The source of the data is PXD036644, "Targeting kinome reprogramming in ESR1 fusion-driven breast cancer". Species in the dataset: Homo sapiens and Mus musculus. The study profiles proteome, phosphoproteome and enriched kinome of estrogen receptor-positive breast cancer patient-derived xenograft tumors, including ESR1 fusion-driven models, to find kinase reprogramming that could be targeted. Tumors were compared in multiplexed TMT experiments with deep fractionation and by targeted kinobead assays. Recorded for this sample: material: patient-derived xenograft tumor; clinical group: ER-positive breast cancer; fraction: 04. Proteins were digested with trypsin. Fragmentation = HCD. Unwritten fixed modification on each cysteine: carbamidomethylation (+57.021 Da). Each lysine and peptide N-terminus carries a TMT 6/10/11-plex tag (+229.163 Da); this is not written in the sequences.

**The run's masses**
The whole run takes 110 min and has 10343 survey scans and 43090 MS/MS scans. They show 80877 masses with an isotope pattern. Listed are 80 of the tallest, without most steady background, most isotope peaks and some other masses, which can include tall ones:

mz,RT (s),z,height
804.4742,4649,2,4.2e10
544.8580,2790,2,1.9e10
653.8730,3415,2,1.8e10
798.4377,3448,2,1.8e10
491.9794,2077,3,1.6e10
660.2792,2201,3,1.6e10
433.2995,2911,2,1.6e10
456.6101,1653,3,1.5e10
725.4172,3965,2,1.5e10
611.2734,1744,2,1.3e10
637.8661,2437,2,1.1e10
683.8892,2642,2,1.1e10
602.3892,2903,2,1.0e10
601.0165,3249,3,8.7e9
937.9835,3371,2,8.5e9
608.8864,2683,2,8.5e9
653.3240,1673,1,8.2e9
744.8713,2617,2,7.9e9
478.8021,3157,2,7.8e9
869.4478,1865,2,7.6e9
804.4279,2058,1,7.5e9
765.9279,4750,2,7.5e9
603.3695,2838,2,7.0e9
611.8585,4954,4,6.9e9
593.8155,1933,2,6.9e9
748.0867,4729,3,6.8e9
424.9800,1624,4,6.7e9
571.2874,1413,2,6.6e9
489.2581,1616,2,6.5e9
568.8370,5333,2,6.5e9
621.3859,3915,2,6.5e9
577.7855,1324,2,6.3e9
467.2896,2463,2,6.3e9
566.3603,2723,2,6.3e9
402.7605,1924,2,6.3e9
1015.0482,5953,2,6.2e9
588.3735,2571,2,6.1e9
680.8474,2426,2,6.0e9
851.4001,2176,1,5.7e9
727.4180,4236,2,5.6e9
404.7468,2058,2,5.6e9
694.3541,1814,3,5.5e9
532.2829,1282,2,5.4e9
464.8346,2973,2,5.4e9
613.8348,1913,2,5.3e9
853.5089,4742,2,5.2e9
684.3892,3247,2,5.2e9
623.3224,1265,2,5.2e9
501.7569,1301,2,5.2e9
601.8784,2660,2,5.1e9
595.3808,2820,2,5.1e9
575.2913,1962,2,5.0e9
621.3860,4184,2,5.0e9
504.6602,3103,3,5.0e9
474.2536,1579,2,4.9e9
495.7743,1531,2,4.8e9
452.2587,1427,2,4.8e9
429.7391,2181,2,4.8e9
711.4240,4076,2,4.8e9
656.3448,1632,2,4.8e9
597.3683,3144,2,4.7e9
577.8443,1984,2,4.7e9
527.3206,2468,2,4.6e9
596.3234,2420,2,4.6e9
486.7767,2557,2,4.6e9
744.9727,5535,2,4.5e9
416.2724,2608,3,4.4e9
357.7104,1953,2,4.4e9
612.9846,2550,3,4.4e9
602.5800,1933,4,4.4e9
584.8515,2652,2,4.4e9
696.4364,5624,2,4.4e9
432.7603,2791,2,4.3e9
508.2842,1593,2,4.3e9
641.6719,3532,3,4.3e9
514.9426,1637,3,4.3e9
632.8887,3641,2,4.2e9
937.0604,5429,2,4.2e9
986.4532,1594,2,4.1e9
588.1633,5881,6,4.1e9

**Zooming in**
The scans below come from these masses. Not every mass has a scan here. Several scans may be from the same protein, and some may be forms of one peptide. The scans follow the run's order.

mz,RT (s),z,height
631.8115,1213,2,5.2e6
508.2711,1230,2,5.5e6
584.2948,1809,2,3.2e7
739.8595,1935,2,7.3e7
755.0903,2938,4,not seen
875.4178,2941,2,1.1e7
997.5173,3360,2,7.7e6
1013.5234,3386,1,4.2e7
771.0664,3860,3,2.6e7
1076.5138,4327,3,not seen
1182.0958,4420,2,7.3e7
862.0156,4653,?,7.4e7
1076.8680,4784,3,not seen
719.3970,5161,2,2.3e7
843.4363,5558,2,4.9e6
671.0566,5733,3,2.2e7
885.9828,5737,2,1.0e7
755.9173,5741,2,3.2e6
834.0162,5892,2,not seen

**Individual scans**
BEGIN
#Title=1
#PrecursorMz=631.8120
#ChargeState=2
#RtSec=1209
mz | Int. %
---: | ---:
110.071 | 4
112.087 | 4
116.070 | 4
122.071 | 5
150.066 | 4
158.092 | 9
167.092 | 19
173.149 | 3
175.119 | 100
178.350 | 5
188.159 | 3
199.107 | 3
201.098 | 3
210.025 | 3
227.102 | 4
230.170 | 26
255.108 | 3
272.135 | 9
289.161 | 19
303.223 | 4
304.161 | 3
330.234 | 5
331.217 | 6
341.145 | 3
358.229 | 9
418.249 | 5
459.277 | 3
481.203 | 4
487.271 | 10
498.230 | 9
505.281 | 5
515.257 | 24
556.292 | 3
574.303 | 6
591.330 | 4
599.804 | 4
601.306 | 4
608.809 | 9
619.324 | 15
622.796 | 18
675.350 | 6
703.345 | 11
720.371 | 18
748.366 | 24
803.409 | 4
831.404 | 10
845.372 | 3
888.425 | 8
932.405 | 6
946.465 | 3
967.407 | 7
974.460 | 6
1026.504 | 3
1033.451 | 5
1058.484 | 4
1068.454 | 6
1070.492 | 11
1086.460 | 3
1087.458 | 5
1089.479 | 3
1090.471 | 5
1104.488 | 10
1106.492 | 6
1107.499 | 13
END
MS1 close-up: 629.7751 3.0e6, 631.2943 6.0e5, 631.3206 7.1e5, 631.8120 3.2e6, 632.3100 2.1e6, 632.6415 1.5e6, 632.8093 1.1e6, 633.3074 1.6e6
Possible identities:
1. TSSNEPENR (near certain)
From: E3 ubiquitin-protein ligase TRIM36 (TRIM36, Q9NQ86, Homo sapiens)
Assigned peaks:
112.087	Imm-R-NH3
158.092	y1-NH3
175.119	y1
199.107	int(EP-CO)
227.102	int(EP)
230.170	tag ion
272.135	y2-NH3
289.161	y2
303.223	a1
331.217	b1
341.145	int(NEP)
418.249	b2
487.271	b3-H2O
498.230	y4-NH3
505.281	b3
515.257	y4
591.330	a4
619.324	b4
720.371	a5
748.366	b5
845.372	y7
932.405	y8
946.465	a7
974.460	b7
1070.492	b8-H2O

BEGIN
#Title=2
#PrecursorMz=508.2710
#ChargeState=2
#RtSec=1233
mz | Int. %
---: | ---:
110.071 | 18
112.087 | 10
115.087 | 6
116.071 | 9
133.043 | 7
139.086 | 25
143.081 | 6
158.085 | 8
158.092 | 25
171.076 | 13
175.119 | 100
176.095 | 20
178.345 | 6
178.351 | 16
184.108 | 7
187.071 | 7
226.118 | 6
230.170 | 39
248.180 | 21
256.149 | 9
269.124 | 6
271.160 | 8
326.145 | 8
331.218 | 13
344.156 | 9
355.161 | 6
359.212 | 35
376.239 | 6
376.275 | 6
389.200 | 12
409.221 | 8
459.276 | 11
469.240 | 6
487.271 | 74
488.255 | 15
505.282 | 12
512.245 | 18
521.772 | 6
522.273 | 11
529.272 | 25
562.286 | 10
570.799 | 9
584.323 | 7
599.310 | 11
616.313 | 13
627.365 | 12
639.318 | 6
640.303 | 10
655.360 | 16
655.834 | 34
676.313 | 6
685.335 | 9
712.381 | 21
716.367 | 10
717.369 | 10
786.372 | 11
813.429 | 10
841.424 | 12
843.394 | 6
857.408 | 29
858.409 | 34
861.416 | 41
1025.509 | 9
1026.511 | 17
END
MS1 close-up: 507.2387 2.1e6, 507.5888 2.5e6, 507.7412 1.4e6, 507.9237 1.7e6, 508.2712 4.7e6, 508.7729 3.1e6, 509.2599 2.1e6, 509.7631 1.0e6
Possible identities:
1. EQPAGER (likely)
From: Transmembrane 7 superfamily member 3 (TM7SF3, Q9NS93, Homo sapiens), if the peptide is right
Assigned peaks:
112.087	Imm-R-NH3
158.092	y1-NH3
175.119	y1
226.118	int(PAG)
230.170	tag ion
331.218	a1
344.156	y3-NH3
355.161	int(PAGE)
359.212	b1
459.276	a2
487.271	b2
512.245	y5-NH3
529.272	y5
584.323	b3
627.365	a4
639.318	y6-H2O
640.303	y6-NH3
655.360	b4
712.381	b5
813.429	a6
841.424	b6

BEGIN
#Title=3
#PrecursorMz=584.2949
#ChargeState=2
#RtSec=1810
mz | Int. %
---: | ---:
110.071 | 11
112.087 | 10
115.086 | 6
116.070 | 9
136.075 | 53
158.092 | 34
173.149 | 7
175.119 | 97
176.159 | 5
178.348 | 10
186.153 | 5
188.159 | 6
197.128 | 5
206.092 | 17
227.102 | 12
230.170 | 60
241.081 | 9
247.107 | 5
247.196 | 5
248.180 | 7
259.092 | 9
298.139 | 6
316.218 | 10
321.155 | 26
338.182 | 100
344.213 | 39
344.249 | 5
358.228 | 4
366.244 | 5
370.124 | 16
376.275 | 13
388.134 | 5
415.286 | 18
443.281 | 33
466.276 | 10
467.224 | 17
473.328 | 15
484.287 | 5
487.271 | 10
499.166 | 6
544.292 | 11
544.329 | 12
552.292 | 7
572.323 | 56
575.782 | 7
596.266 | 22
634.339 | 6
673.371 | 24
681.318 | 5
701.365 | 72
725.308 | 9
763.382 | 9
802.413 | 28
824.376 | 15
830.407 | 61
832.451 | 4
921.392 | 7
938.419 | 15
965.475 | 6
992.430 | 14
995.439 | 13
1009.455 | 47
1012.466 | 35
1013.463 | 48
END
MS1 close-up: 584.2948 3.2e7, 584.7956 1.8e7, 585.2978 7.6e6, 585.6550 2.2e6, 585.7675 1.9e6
Possible identities:
1. NVEEEYR (near certain)
From: Mediator of RNA polymerase II transcription subunit 23 (MED23, Q9ULK4, Homo sapiens)
Assigned peaks:
112.087	Imm-R-NH3
136.075	Imm-Y
158.092	y1-NH3
175.119	y1
230.170	tag ion
241.081	int(EE-H2O)
259.092	int(EE)
316.218	a1
321.155	y2-NH3
338.182	y2
344.213	b1
370.124	int(EEE-H2O)
388.134	int(EEE)
415.286	a2
443.281	b2
467.224	y3
544.329	a3
572.323	b3
575.782	prec-NH3++
596.266	y4
673.371	a4
701.365	b4
725.308	y5
802.413	a5
824.376	y6
830.407	b5

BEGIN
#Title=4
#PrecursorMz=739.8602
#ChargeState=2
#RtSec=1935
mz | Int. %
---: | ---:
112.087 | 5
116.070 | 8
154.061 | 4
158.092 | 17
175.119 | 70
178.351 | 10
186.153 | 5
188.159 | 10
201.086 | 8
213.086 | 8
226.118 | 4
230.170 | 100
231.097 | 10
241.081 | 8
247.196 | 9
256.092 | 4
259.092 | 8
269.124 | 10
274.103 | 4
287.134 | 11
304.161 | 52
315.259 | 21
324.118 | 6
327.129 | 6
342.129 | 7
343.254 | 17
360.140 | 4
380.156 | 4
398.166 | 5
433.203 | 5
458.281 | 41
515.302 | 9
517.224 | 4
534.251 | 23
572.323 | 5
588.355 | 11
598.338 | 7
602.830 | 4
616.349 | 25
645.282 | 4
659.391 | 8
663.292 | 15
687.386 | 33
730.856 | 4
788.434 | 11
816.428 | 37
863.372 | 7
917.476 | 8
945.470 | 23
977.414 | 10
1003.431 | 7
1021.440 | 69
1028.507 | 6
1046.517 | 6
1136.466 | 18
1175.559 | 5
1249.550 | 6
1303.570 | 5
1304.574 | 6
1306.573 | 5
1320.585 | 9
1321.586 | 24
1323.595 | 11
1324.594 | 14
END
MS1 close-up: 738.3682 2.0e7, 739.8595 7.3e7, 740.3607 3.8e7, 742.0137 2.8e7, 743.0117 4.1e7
Possible identities:
1. IDGTAEETEER (near certain)
From: Nuclear receptor corepressor 1 (NCOR1, O75376, Homo sapiens)
Assigned peaks:
112.087	Imm-R-NH3
158.092	y1-NH3
175.119	y1
201.086	int(AE)
213.086	int(ET-H2O)
230.170	tag ion
231.097	int(ET)
241.081	int(EE-H2O)
256.092	int(DGT-H2O)
259.092	int(EE)
274.103	int(DGT)
287.134	y2-NH3
304.161	y2
315.259	a1
342.129	int(EET-H2O)
343.254	b1
360.140	int(EET)
433.203	y3
458.281	b2
515.302	b3
517.224	y4-NH3
534.251	y4
588.355	a4
598.338	b4-H2O
616.349	b4
645.282	y5-H2O
659.391	a5
663.292	y5
687.386	b5
730.856	prec-H2O++
788.434	a6
816.428	b6
863.372	y7
917.476	a7
945.470	b7
1003.431	y9-H2O
1021.440	y9
1028.507	b8-H2O
1046.517	b8
1136.466	y10
1175.559	b9

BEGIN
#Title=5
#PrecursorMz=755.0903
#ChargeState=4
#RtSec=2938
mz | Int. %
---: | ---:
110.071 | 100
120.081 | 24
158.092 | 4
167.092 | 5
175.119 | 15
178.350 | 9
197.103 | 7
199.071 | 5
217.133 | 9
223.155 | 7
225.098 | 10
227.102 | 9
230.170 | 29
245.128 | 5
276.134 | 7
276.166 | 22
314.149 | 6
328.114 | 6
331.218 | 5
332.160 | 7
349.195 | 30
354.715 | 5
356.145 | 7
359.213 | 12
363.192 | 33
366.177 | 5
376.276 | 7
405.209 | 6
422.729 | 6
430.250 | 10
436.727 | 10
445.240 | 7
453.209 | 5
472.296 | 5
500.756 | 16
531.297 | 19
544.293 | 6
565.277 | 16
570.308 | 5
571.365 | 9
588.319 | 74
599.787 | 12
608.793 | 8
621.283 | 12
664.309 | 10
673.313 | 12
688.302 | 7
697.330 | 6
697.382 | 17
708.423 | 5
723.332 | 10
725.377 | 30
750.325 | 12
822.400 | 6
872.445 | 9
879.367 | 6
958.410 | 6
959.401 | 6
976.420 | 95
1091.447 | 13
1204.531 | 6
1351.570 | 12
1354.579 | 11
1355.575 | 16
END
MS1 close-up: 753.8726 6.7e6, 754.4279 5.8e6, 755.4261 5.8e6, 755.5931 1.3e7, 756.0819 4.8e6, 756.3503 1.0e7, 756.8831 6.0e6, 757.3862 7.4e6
Possible identities:
1. EATGHFQESEPFSHIDPEESEETR (near certain)
From: Condensin complex subunit 1 (NCAPD2, Q15021, Homo sapiens)
Assigned peaks:
110.071	Imm-H
120.081	Imm-F
158.092	y1-NH3
175.119	y1
197.103	int(SH-CO)
217.133	int(PF-CO)
225.098	int(SH)
227.102	int(EP)
230.170	tag ion
245.128	int(PF)
276.134	int(FQ)
276.166	y2
314.149	int(PFS-H2O)
331.218	a1
332.160	int(PFS)
356.145	int(PEE)
359.213	b1
363.192	b5++
366.177	int(HID)
405.209	y3
430.250	b2
436.727	b6++
453.209	int(SHID)
500.756	b7++
531.297	b3
565.277	b8++
570.308	b4-H2O
588.319	b4
599.787	b9-H2O++
608.793	b9++
621.283	y5
664.309	b10-H2O++
673.313	b10++
697.330	int(PFSHID)
697.382	a5
725.377	b5
750.325	y6
872.445	b6
879.367	y7
958.410	y8-H2O
959.401	y8-NH3
976.420	y8
1091.447	y9
1204.531	y10

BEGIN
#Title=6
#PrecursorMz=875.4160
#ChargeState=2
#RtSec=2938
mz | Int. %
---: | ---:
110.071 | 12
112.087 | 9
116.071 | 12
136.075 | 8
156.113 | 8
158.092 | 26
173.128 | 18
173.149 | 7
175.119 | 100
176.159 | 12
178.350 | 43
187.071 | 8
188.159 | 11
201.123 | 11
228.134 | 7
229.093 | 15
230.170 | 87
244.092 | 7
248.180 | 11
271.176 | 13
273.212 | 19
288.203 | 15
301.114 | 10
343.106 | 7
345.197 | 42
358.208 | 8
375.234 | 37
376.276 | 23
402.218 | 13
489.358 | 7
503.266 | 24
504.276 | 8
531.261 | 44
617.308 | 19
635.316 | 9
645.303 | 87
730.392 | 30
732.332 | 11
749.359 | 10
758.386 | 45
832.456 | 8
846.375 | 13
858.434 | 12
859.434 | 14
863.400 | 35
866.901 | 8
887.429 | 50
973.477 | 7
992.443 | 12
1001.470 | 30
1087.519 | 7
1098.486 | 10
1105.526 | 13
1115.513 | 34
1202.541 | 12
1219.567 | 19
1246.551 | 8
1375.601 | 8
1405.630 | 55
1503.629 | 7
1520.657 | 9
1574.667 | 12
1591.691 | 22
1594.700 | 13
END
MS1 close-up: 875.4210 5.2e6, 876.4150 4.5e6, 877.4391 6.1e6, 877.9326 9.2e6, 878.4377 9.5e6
Possible identities:
1. DGENLENNMESLR (near certain)
From: Ras GTPase-activating protein 3 (Rasa3, Q60790, Mus musculus)
Assigned peaks:
112.087	Imm-R-NH3
158.092	y1-NH3
173.128	int(SL-CO)
175.119	y1
187.071	int(GE)
201.123	int(SL)
228.134	int(NL)
229.093	int(NN)
230.170	tag ion
244.092	int(EN)
271.176	y2-NH3
288.203	y2
301.114	int(GEN)
345.197	b1
358.208	y3-NH3
375.234	y3
402.218	b2
503.266	a3
504.276	y4
531.261	b3
617.308	y5-H2O
635.316	y5
645.303	b4
730.392	a5
732.332	y6-NH3
749.359	y6
758.386	b5
846.375	y7-NH3
859.434	a6
863.400	y7
866.901	prec-NH3++
887.429	b6
973.477	a7
992.443	y8
1001.470	b7
1087.519	y9-H2O
1098.486	b8-NH3
1105.526	y9
1115.513	b8
1202.541	y10-NH3
1219.567	y10
1246.551	b9
1375.601	b10
1405.630	y12

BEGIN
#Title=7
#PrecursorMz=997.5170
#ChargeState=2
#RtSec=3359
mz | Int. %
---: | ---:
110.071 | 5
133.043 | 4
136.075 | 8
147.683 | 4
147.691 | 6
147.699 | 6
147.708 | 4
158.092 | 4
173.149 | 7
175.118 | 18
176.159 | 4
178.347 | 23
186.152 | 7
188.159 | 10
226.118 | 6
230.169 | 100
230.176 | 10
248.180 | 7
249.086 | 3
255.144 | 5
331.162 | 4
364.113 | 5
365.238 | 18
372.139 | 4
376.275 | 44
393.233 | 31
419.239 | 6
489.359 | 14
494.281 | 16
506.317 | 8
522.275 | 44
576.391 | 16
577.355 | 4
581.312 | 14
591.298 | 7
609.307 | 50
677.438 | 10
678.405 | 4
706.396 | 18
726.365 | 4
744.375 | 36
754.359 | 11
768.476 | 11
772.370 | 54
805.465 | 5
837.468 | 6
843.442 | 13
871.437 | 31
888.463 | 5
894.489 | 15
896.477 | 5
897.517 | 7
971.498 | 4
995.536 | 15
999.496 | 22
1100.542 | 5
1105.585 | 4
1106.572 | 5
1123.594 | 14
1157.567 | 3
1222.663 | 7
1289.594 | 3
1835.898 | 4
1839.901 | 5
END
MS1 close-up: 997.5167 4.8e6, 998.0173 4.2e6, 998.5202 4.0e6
Possible identities:
1. YESYVQTGCTSLK (near certain)
From: Katanin p80 WD40 repeat-containing subunit B1 (KATNB1, Q9BVA0, Homo sapiens)
Assigned peaks:
133.043	Imm-C(cam)
136.075	Imm-Y
230.169	tag ion
365.238	a1
376.275	y1
393.233	b1
489.359	y2
494.281	a2
522.275	b2
576.391	y3
581.312	a3
591.298	b3-H2O
609.307	b3
677.438	y4
744.375	a4
754.359	b4-H2O
772.370	b4
837.468	y5
843.442	a5
871.437	b5
894.489	y6
971.498	a6
995.536	y7
999.496	b6
1100.542	b7
1105.585	y8-H2O
1106.572	y8-NH3
1123.594	y8
1157.567	b8
1222.663	y9

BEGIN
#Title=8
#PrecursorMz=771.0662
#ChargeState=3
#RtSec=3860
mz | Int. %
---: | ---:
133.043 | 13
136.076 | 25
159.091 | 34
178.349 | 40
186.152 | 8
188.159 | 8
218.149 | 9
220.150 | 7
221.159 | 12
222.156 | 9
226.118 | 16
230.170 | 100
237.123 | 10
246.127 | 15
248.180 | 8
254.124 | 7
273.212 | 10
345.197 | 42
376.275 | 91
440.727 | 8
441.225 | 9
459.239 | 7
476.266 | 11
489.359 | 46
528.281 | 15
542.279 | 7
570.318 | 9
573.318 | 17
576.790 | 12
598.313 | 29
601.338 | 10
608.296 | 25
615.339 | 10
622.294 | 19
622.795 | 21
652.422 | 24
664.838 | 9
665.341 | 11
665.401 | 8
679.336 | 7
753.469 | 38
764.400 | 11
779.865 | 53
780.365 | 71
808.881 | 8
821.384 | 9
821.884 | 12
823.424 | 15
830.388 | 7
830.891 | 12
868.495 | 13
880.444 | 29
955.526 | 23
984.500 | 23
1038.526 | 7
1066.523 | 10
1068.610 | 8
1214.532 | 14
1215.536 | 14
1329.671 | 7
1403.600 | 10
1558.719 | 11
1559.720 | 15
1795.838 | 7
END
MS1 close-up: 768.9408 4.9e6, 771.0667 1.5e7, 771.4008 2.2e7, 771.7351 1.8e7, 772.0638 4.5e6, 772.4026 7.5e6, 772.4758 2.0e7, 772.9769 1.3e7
Possible identities:
1. DNRPQGWCLSDTYLK (near certain)
From: Mediator of RNA polymerase II transcription subunit 23 (MED23, Q9ULK4, Homo sapiens)
Assigned peaks:
133.043	Imm-C(cam)
136.076	Imm-Y
159.091	Imm-W
226.118	int(PQ)
230.170	tag ion
345.197	b1
376.275	y1
440.727	b6-NH3++
441.225	b2-H2O
459.239	b2
489.359	y2
542.279	b7++
598.313	b3-NH3
615.339	b3
622.294	b8++
622.795	b8++ isotope
652.422	y3
753.469	y4
779.865	b11++
780.365	b11++ isotope
821.384	b12-H2O++
821.884	b12-H2O++ isotope
823.424	b5-NH3
830.388	b12++
830.891	b12++ isotope
868.495	y5
880.444	b6-NH3
955.526	y6
1066.523	b7-NH3
1068.610	y7
1558.719	b11
1559.720	b11 isotope

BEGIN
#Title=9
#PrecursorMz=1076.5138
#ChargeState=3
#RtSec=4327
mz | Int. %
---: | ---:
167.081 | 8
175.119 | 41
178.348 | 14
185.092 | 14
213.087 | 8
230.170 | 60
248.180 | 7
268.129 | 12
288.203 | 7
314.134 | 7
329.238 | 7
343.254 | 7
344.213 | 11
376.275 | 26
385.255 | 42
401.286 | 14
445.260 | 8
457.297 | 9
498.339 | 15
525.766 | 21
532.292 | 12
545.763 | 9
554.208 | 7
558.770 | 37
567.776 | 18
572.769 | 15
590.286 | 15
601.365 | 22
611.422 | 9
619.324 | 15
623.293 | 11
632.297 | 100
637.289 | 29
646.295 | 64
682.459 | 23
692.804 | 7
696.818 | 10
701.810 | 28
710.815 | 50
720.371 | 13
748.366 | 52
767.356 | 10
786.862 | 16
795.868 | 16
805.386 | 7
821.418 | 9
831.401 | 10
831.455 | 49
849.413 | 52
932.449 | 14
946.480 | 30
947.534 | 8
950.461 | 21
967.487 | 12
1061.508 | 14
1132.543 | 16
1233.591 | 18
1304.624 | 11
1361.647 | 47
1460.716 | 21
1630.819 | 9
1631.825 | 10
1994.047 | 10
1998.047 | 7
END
Possible identities:
1. NTSSETTM[+15.9949]EEELGLVGATADDTEAELIR (near certain)
From: Condensin complex subunit 1 (NCAPD2, Q15021, Homo sapiens)
Assigned peaks:
175.119	y1
230.170	tag ion
288.203	y2
344.213	b1
401.286	y3
445.260	b2
532.292	b3
601.365	y5
619.324	b4
720.371	a5
748.366	b5
821.418	a6
831.401	b6-H2O
831.455	y7
849.413	b6
932.449	b7-H2O
946.480	y8
950.461	b7
1061.508	y9
1132.543	y10
1233.591	y11
1304.624	y12
1361.647	y13
1460.716	y14
1630.819	y16
1631.825	y16 isotope

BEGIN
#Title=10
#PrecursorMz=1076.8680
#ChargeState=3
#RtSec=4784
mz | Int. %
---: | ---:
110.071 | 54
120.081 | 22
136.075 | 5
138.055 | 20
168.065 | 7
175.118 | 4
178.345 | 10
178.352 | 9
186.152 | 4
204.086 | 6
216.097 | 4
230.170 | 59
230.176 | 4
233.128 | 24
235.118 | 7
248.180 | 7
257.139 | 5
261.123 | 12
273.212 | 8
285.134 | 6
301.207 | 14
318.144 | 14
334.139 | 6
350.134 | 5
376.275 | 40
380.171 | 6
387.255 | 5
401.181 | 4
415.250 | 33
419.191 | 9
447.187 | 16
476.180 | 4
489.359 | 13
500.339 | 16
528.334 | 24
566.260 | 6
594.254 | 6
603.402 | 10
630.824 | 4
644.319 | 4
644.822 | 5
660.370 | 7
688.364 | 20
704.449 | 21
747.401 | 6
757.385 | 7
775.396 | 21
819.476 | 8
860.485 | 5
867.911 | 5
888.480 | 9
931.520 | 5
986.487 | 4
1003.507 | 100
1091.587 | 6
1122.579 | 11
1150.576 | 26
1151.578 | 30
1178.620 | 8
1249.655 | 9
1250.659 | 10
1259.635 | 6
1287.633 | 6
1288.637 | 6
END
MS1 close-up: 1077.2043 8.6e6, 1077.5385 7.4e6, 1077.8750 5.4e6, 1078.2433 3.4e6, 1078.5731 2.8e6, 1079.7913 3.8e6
Possible identities:
1. ANICSLDFHPYGEFVASGSQDTNIK (near certain)
From: Katanin p80 WD40 repeat-containing subunit B1 (KATNB1, Q9BVA0, Homo sapiens)
Assigned peaks:
110.071	Imm-H
120.081	Imm-F
136.075	Imm-Y
216.097	int(SQ)
230.170	tag ion
233.128	int(PY-CO)
235.118	int(HP)
257.139	int(FH-CO)
261.123	int(PY)
273.212	a1
285.134	int(FH)
301.207	b1
318.144	int(PYG)
334.139	int(GEF)
350.134	int(YGE)
376.275	y1
387.255	a2
415.250	b2
447.187	int(PYGE)
476.180	int(CSLD)
489.359	y2
500.339	a3
528.334	b3
594.254	int(PYGEF)
603.402	y3
644.319	b9++
644.822	b9++ isotope
660.370	a4
688.364	b4
704.449	y4
747.401	a5
757.385	b5-H2O
775.396	b5
819.476	y5
860.485	a6
888.480	b6
986.487	b7-NH3
1003.507	b7
1091.587	y8
1122.579	a8
1150.576	b8
1151.578	b8 isotope
1178.620	y9
1249.655	y10
1250.659	y10 isotope
1259.635	a9
1287.633	b9
1288.637	b9 isotope

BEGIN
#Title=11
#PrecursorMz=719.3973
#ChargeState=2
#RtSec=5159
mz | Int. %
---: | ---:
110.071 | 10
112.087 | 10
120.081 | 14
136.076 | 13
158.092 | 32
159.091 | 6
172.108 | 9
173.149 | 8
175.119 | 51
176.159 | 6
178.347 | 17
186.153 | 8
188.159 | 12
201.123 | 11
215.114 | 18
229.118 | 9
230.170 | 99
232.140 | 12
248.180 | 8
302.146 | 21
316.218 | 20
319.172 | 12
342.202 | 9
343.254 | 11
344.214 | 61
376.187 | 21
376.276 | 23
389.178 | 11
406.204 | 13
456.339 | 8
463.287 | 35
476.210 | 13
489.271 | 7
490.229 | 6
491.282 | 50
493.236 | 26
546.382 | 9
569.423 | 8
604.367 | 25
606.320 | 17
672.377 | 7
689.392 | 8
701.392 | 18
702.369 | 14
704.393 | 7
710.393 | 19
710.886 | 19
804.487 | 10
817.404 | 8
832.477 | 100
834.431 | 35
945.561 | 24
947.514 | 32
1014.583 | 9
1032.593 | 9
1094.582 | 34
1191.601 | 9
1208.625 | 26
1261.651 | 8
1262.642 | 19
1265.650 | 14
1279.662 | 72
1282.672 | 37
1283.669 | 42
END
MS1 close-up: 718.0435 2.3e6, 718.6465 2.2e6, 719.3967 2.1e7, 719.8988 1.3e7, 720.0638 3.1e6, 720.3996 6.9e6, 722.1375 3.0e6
Possible identities:
1. NFLDLISSSGR (near certain)
From: Ras GTPase-activating protein 3 (Rasa3, Q60790, Mus musculus)
Assigned peaks:
112.087	Imm-R-NH3
120.081	Imm-F
158.092	y1-NH3
175.119	y1
201.123	int(IS)
215.114	y2-NH3
229.118	int(LD)
230.170	tag ion
232.140	y2
302.146	y3-NH3
316.218	a1
319.172	y3
342.202	int(LDL)
344.214	b1
376.187	int(FLD)
389.178	y4-NH3
406.204	y4
463.287	a2
476.210	y5-NH3
489.271	int(FLDL)
491.282	b2
493.236	y5
604.367	b3
606.320	y6
702.369	b4-NH3
710.393	prec-H2O++
710.886	prec-NH3++
804.487	a5
817.404	y8-NH3
832.477	b5
834.431	y8
945.561	b6
947.514	y9
1014.583	b7-H2O
1032.593	b7
1094.582	y10

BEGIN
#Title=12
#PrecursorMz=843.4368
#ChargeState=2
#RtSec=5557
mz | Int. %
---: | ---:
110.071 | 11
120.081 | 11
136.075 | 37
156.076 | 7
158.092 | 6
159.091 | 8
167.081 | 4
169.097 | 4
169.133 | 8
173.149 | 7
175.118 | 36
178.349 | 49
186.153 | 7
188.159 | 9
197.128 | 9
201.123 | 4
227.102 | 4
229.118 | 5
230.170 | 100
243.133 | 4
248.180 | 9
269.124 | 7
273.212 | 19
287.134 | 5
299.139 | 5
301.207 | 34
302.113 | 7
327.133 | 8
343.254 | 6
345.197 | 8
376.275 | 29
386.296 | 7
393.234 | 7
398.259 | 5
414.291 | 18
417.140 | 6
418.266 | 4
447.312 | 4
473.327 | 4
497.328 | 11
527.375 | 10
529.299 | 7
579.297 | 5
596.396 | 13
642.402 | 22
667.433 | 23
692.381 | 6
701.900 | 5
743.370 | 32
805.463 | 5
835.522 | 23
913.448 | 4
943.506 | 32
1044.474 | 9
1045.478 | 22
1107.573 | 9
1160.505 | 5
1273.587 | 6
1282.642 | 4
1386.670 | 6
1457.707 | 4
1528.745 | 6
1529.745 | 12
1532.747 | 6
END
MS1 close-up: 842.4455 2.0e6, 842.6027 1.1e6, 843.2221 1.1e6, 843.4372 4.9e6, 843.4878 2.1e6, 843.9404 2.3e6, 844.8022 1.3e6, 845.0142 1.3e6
Possible identities:
1. AILDWDYYIER (near certain)
From: DNA polymerase epsilon catalytic subunit A (POLE, Q07864, Homo sapiens)
Assigned peaks:
136.075	Imm-Y
158.092	y1-NH3
159.091	Imm-W
175.118	y1
230.170	tag ion
273.212	a1
287.134	y2-NH3
301.207	b1
386.296	a2
414.291	b2
417.140	int(DWD)
527.375	b3
642.402	b4
743.370	y5
943.506	b6
1044.474	y7

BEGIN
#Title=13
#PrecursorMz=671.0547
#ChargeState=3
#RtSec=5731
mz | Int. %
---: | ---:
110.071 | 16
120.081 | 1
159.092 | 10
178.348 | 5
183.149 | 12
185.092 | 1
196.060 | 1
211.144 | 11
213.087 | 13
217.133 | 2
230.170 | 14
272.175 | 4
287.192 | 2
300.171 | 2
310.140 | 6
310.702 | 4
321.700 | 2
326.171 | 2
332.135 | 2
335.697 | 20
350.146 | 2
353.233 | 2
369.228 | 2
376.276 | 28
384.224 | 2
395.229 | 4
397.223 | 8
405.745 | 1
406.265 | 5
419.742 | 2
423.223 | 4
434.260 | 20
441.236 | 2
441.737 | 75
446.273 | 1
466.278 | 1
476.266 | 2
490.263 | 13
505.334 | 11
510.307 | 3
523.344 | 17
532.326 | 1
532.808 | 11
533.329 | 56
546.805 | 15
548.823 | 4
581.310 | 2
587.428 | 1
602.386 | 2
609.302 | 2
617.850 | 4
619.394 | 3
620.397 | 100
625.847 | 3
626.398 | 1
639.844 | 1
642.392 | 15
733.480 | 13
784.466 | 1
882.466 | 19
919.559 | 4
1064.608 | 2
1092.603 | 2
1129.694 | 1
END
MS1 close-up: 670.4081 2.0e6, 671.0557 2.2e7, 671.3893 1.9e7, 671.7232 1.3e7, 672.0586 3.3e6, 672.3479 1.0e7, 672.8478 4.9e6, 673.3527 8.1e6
Possible identities:
1. GFVHPDPLWIPFK (near certain)
From: Condensin complex subunit 1 (NCAPD2, Q15021, Homo sapiens)
Assigned peaks:
110.071	Imm-H
120.081	Imm-F
159.092	Imm-W
183.149	int(PL-CO)
185.092	int(PD-CO)
211.144	int(PL)
213.087	int(PD)
230.170	tag ion
272.175	int(LW-CO)
287.192	b1
300.171	int(LW)
310.140	int(PDP)
310.702	y3++
326.171	int(DPL)
335.697	b4++
350.146	int(HPD)
376.276	y1
384.224	b5++
397.223	int(PLW)
406.265	a2
423.223	int(PDPL)
434.260	b2
441.737	b6++
490.263	b7++
505.334	a3
510.307	int(PLWI)
523.344	y2
533.329	b3
546.805	b8++
602.386	y3-H2O
609.302	int(PDPLW)
620.397	y3
639.844	b9++
733.480	y4
882.466	b6
919.559	y5
1064.608	a8
1092.603	b8
1129.694	y7

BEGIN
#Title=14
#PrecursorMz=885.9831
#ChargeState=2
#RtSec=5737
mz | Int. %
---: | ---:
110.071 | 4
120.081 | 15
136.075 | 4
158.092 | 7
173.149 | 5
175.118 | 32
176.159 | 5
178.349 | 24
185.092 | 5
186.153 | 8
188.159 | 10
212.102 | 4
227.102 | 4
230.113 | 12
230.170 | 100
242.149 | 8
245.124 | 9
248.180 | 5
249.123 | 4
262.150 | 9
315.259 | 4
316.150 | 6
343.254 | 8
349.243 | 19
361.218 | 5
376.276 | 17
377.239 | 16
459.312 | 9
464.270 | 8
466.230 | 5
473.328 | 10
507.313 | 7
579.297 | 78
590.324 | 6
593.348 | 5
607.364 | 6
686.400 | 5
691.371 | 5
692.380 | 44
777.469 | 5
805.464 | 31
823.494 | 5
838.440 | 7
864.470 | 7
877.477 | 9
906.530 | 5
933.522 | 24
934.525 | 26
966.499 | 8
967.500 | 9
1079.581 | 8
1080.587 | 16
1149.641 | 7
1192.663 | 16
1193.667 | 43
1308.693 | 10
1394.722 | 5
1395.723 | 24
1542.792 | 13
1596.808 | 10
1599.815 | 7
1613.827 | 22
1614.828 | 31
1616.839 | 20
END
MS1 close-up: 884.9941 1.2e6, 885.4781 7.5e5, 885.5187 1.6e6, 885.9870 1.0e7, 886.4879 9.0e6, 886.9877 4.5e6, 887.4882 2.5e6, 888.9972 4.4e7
Possible identities:
1. FSDLLQFTTQVSR (near certain)
From: WD repeat and FYVE domain-containing protein 3 (WDFY3, Q8IZQ1, Homo sapiens)
Assigned peaks:
120.081	Imm-F
158.092	y1-NH3
175.118	y1
212.102	int(TQ-H2O)
230.113	int(TQ)
230.170	tag ion
242.149	int(LQ)
245.124	y2-NH3
249.123	int(FT)
262.150	y2
316.150	int(SDL)
349.243	a1
361.218	y3
377.239	b1
464.270	b2
579.297	b3
590.324	y5
691.371	y6
692.380	b4
777.469	a5
805.464	b5
838.440	y7
933.522	b6
934.525	b6 isotope
966.499	y8
967.500	y8 isotope
1079.581	y9
1080.587	b7
1192.663	y10
1394.722	y12

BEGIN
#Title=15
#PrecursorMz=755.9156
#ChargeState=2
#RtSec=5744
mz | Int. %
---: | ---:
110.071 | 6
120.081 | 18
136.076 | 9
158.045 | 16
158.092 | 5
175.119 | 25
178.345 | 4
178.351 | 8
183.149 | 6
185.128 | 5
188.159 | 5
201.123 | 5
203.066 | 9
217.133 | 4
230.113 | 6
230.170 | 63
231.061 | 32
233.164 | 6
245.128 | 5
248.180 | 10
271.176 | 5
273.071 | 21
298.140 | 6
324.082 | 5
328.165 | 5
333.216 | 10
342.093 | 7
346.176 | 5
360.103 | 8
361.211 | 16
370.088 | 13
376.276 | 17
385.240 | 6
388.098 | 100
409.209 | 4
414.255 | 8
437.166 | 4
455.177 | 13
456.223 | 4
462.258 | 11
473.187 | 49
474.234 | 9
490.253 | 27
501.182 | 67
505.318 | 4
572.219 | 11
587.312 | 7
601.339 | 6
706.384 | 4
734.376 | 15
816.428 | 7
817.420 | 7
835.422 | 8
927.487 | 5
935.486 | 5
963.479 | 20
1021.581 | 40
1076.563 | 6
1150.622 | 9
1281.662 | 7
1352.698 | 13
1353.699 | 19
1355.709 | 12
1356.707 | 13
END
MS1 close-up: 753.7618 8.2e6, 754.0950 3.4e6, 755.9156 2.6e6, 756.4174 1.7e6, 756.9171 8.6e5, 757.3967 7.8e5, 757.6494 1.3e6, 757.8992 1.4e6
Possible identities:
1. MEPFTQIFLR (near certain)
From: WD repeat and FYVE domain-containing protein 3 (WDFY3, Q8IZQ1, Homo sapiens)
Assigned peaks:
120.081	Imm-F
158.092	y1-NH3
175.119	y1
230.170	tag ion
271.176	y2-NH3
328.165	int(PFT-H2O)
333.216	a1
346.176	int(PFT)
361.211	b1
462.258	a2
474.234	int(PFTQ)
490.253	b2
706.384	a4
734.376	b4
835.422	b5
935.486	a6
963.479	b6
1021.581	y8
1076.563	b7
1150.622	y9

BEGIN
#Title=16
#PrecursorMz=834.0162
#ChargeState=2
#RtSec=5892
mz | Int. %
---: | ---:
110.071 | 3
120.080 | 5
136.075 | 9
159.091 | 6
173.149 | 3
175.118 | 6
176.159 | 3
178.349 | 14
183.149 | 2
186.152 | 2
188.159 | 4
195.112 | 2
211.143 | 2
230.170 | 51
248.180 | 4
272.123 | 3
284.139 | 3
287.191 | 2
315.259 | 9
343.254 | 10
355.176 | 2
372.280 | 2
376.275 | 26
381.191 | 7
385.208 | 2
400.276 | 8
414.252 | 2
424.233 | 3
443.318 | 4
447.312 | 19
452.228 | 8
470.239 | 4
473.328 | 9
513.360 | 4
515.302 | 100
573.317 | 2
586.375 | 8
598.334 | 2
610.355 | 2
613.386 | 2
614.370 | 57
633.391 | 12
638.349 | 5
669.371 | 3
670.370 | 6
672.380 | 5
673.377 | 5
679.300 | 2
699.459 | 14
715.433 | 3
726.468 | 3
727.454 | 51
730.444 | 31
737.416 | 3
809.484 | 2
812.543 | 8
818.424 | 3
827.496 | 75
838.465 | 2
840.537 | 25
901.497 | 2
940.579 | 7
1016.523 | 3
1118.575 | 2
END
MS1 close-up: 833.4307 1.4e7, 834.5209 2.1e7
Possible identities:
1. LGDVILPPWAK (near certain)
From: WD repeat and FYVE domain-containing protein 3 (WDFY3, Q8IZQ1, Homo sapiens)
Assigned peaks:
159.091	Imm-W
183.149	int(LP-CO)
195.112	int(PP)
211.143	int(LP)
230.170	tag ion
272.123	int(GDV)
284.139	int(PW)
315.259	a1
343.254	b1
355.176	int(PWA)
372.280	a2
376.275	y1
381.191	int(PPW)
385.208	int(GDVI)
400.276	b2
414.252	y5++
447.312	y2
452.228	int(PPWA)
515.302	b3
586.375	a4
614.370	b4
633.391	y3
699.459	a5
727.454	b5
730.444	y4
812.543	a6
827.496	y5
840.537	b6
940.579	y6

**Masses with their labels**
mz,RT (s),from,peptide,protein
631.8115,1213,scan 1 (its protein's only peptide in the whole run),TSSNEPENR,TRIM36 (rests on one peptide)
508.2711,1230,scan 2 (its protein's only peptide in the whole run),EQPAGER (uncertain),"TM7SF3, if the peptide is right (rests on one peptide)"
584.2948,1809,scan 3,NVEEEYR,MED23
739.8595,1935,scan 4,IDGTAEETEER,NCOR1
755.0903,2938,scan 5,EATGHFQESEPFSHIDPEESEETR,NCAPD2
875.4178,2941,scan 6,DGENLENNMESLR,Rasa3
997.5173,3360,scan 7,YESYVQTGCTSLK,KATNB1
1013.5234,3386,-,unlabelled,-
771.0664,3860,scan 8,DNRPQGWCLSDTYLK,MED23
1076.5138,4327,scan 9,NTSSETTM[+15.9949]EEELGLVGATADDTEAELIR,NCAPD2
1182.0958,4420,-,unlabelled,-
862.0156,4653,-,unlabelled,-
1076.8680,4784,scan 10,ANICSLDFHPYGEFVASGSQDTNIK,KATNB1
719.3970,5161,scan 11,NFLDLISSSGR,Rasa3
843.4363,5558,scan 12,AILDWDYYIER,POLE
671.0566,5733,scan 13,GFVHPDPLWIPFK,NCAPD2
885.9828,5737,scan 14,FSDLLQFTTQVSR,WDFY3
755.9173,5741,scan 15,MEPFTQIFLR,WDFY3
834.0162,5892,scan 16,LGDVILPPWAK,WDFY3

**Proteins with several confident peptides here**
- Scans 3 and 8: 2 peptides of Mediator of RNA polymerase II transcription subunit 23 (MED23, Q9ULK4, Homo sapiens). These scans cover residues 759-765 and 1036-1050 of its 1368 residues.
- Scans 5, 9 and 13: 3 peptides of Condensin complex subunit 1 (NCAPD2, Q15021, Homo sapiens). These scans cover residues 538-561, 856-868 and 970-997 of its 1401 residues.
- Scans 6 and 11: 2 peptides of Ras GTPase-activating protein 3 (Rasa3, Q60790, Mus musculus). These scans cover residues 419-431 and 556-566 of its 834 residues.
- Scans 7 and 10: 2 peptides of Katanin p80 WD40 repeat-containing subunit B1 (KATNB1, Q9BVA0, Homo sapiens). These scans cover residues 106-130 and 571-583 of its 655 residues.
- Scans 14, 15 and 16: 3 peptides of WD repeat and FYVE domain-containing protein 3 (WDFY3, Q8IZQ1, Homo sapiens). These scans cover residues 74-86, 2803-2812 and 2874-2884 of its 3526 residues.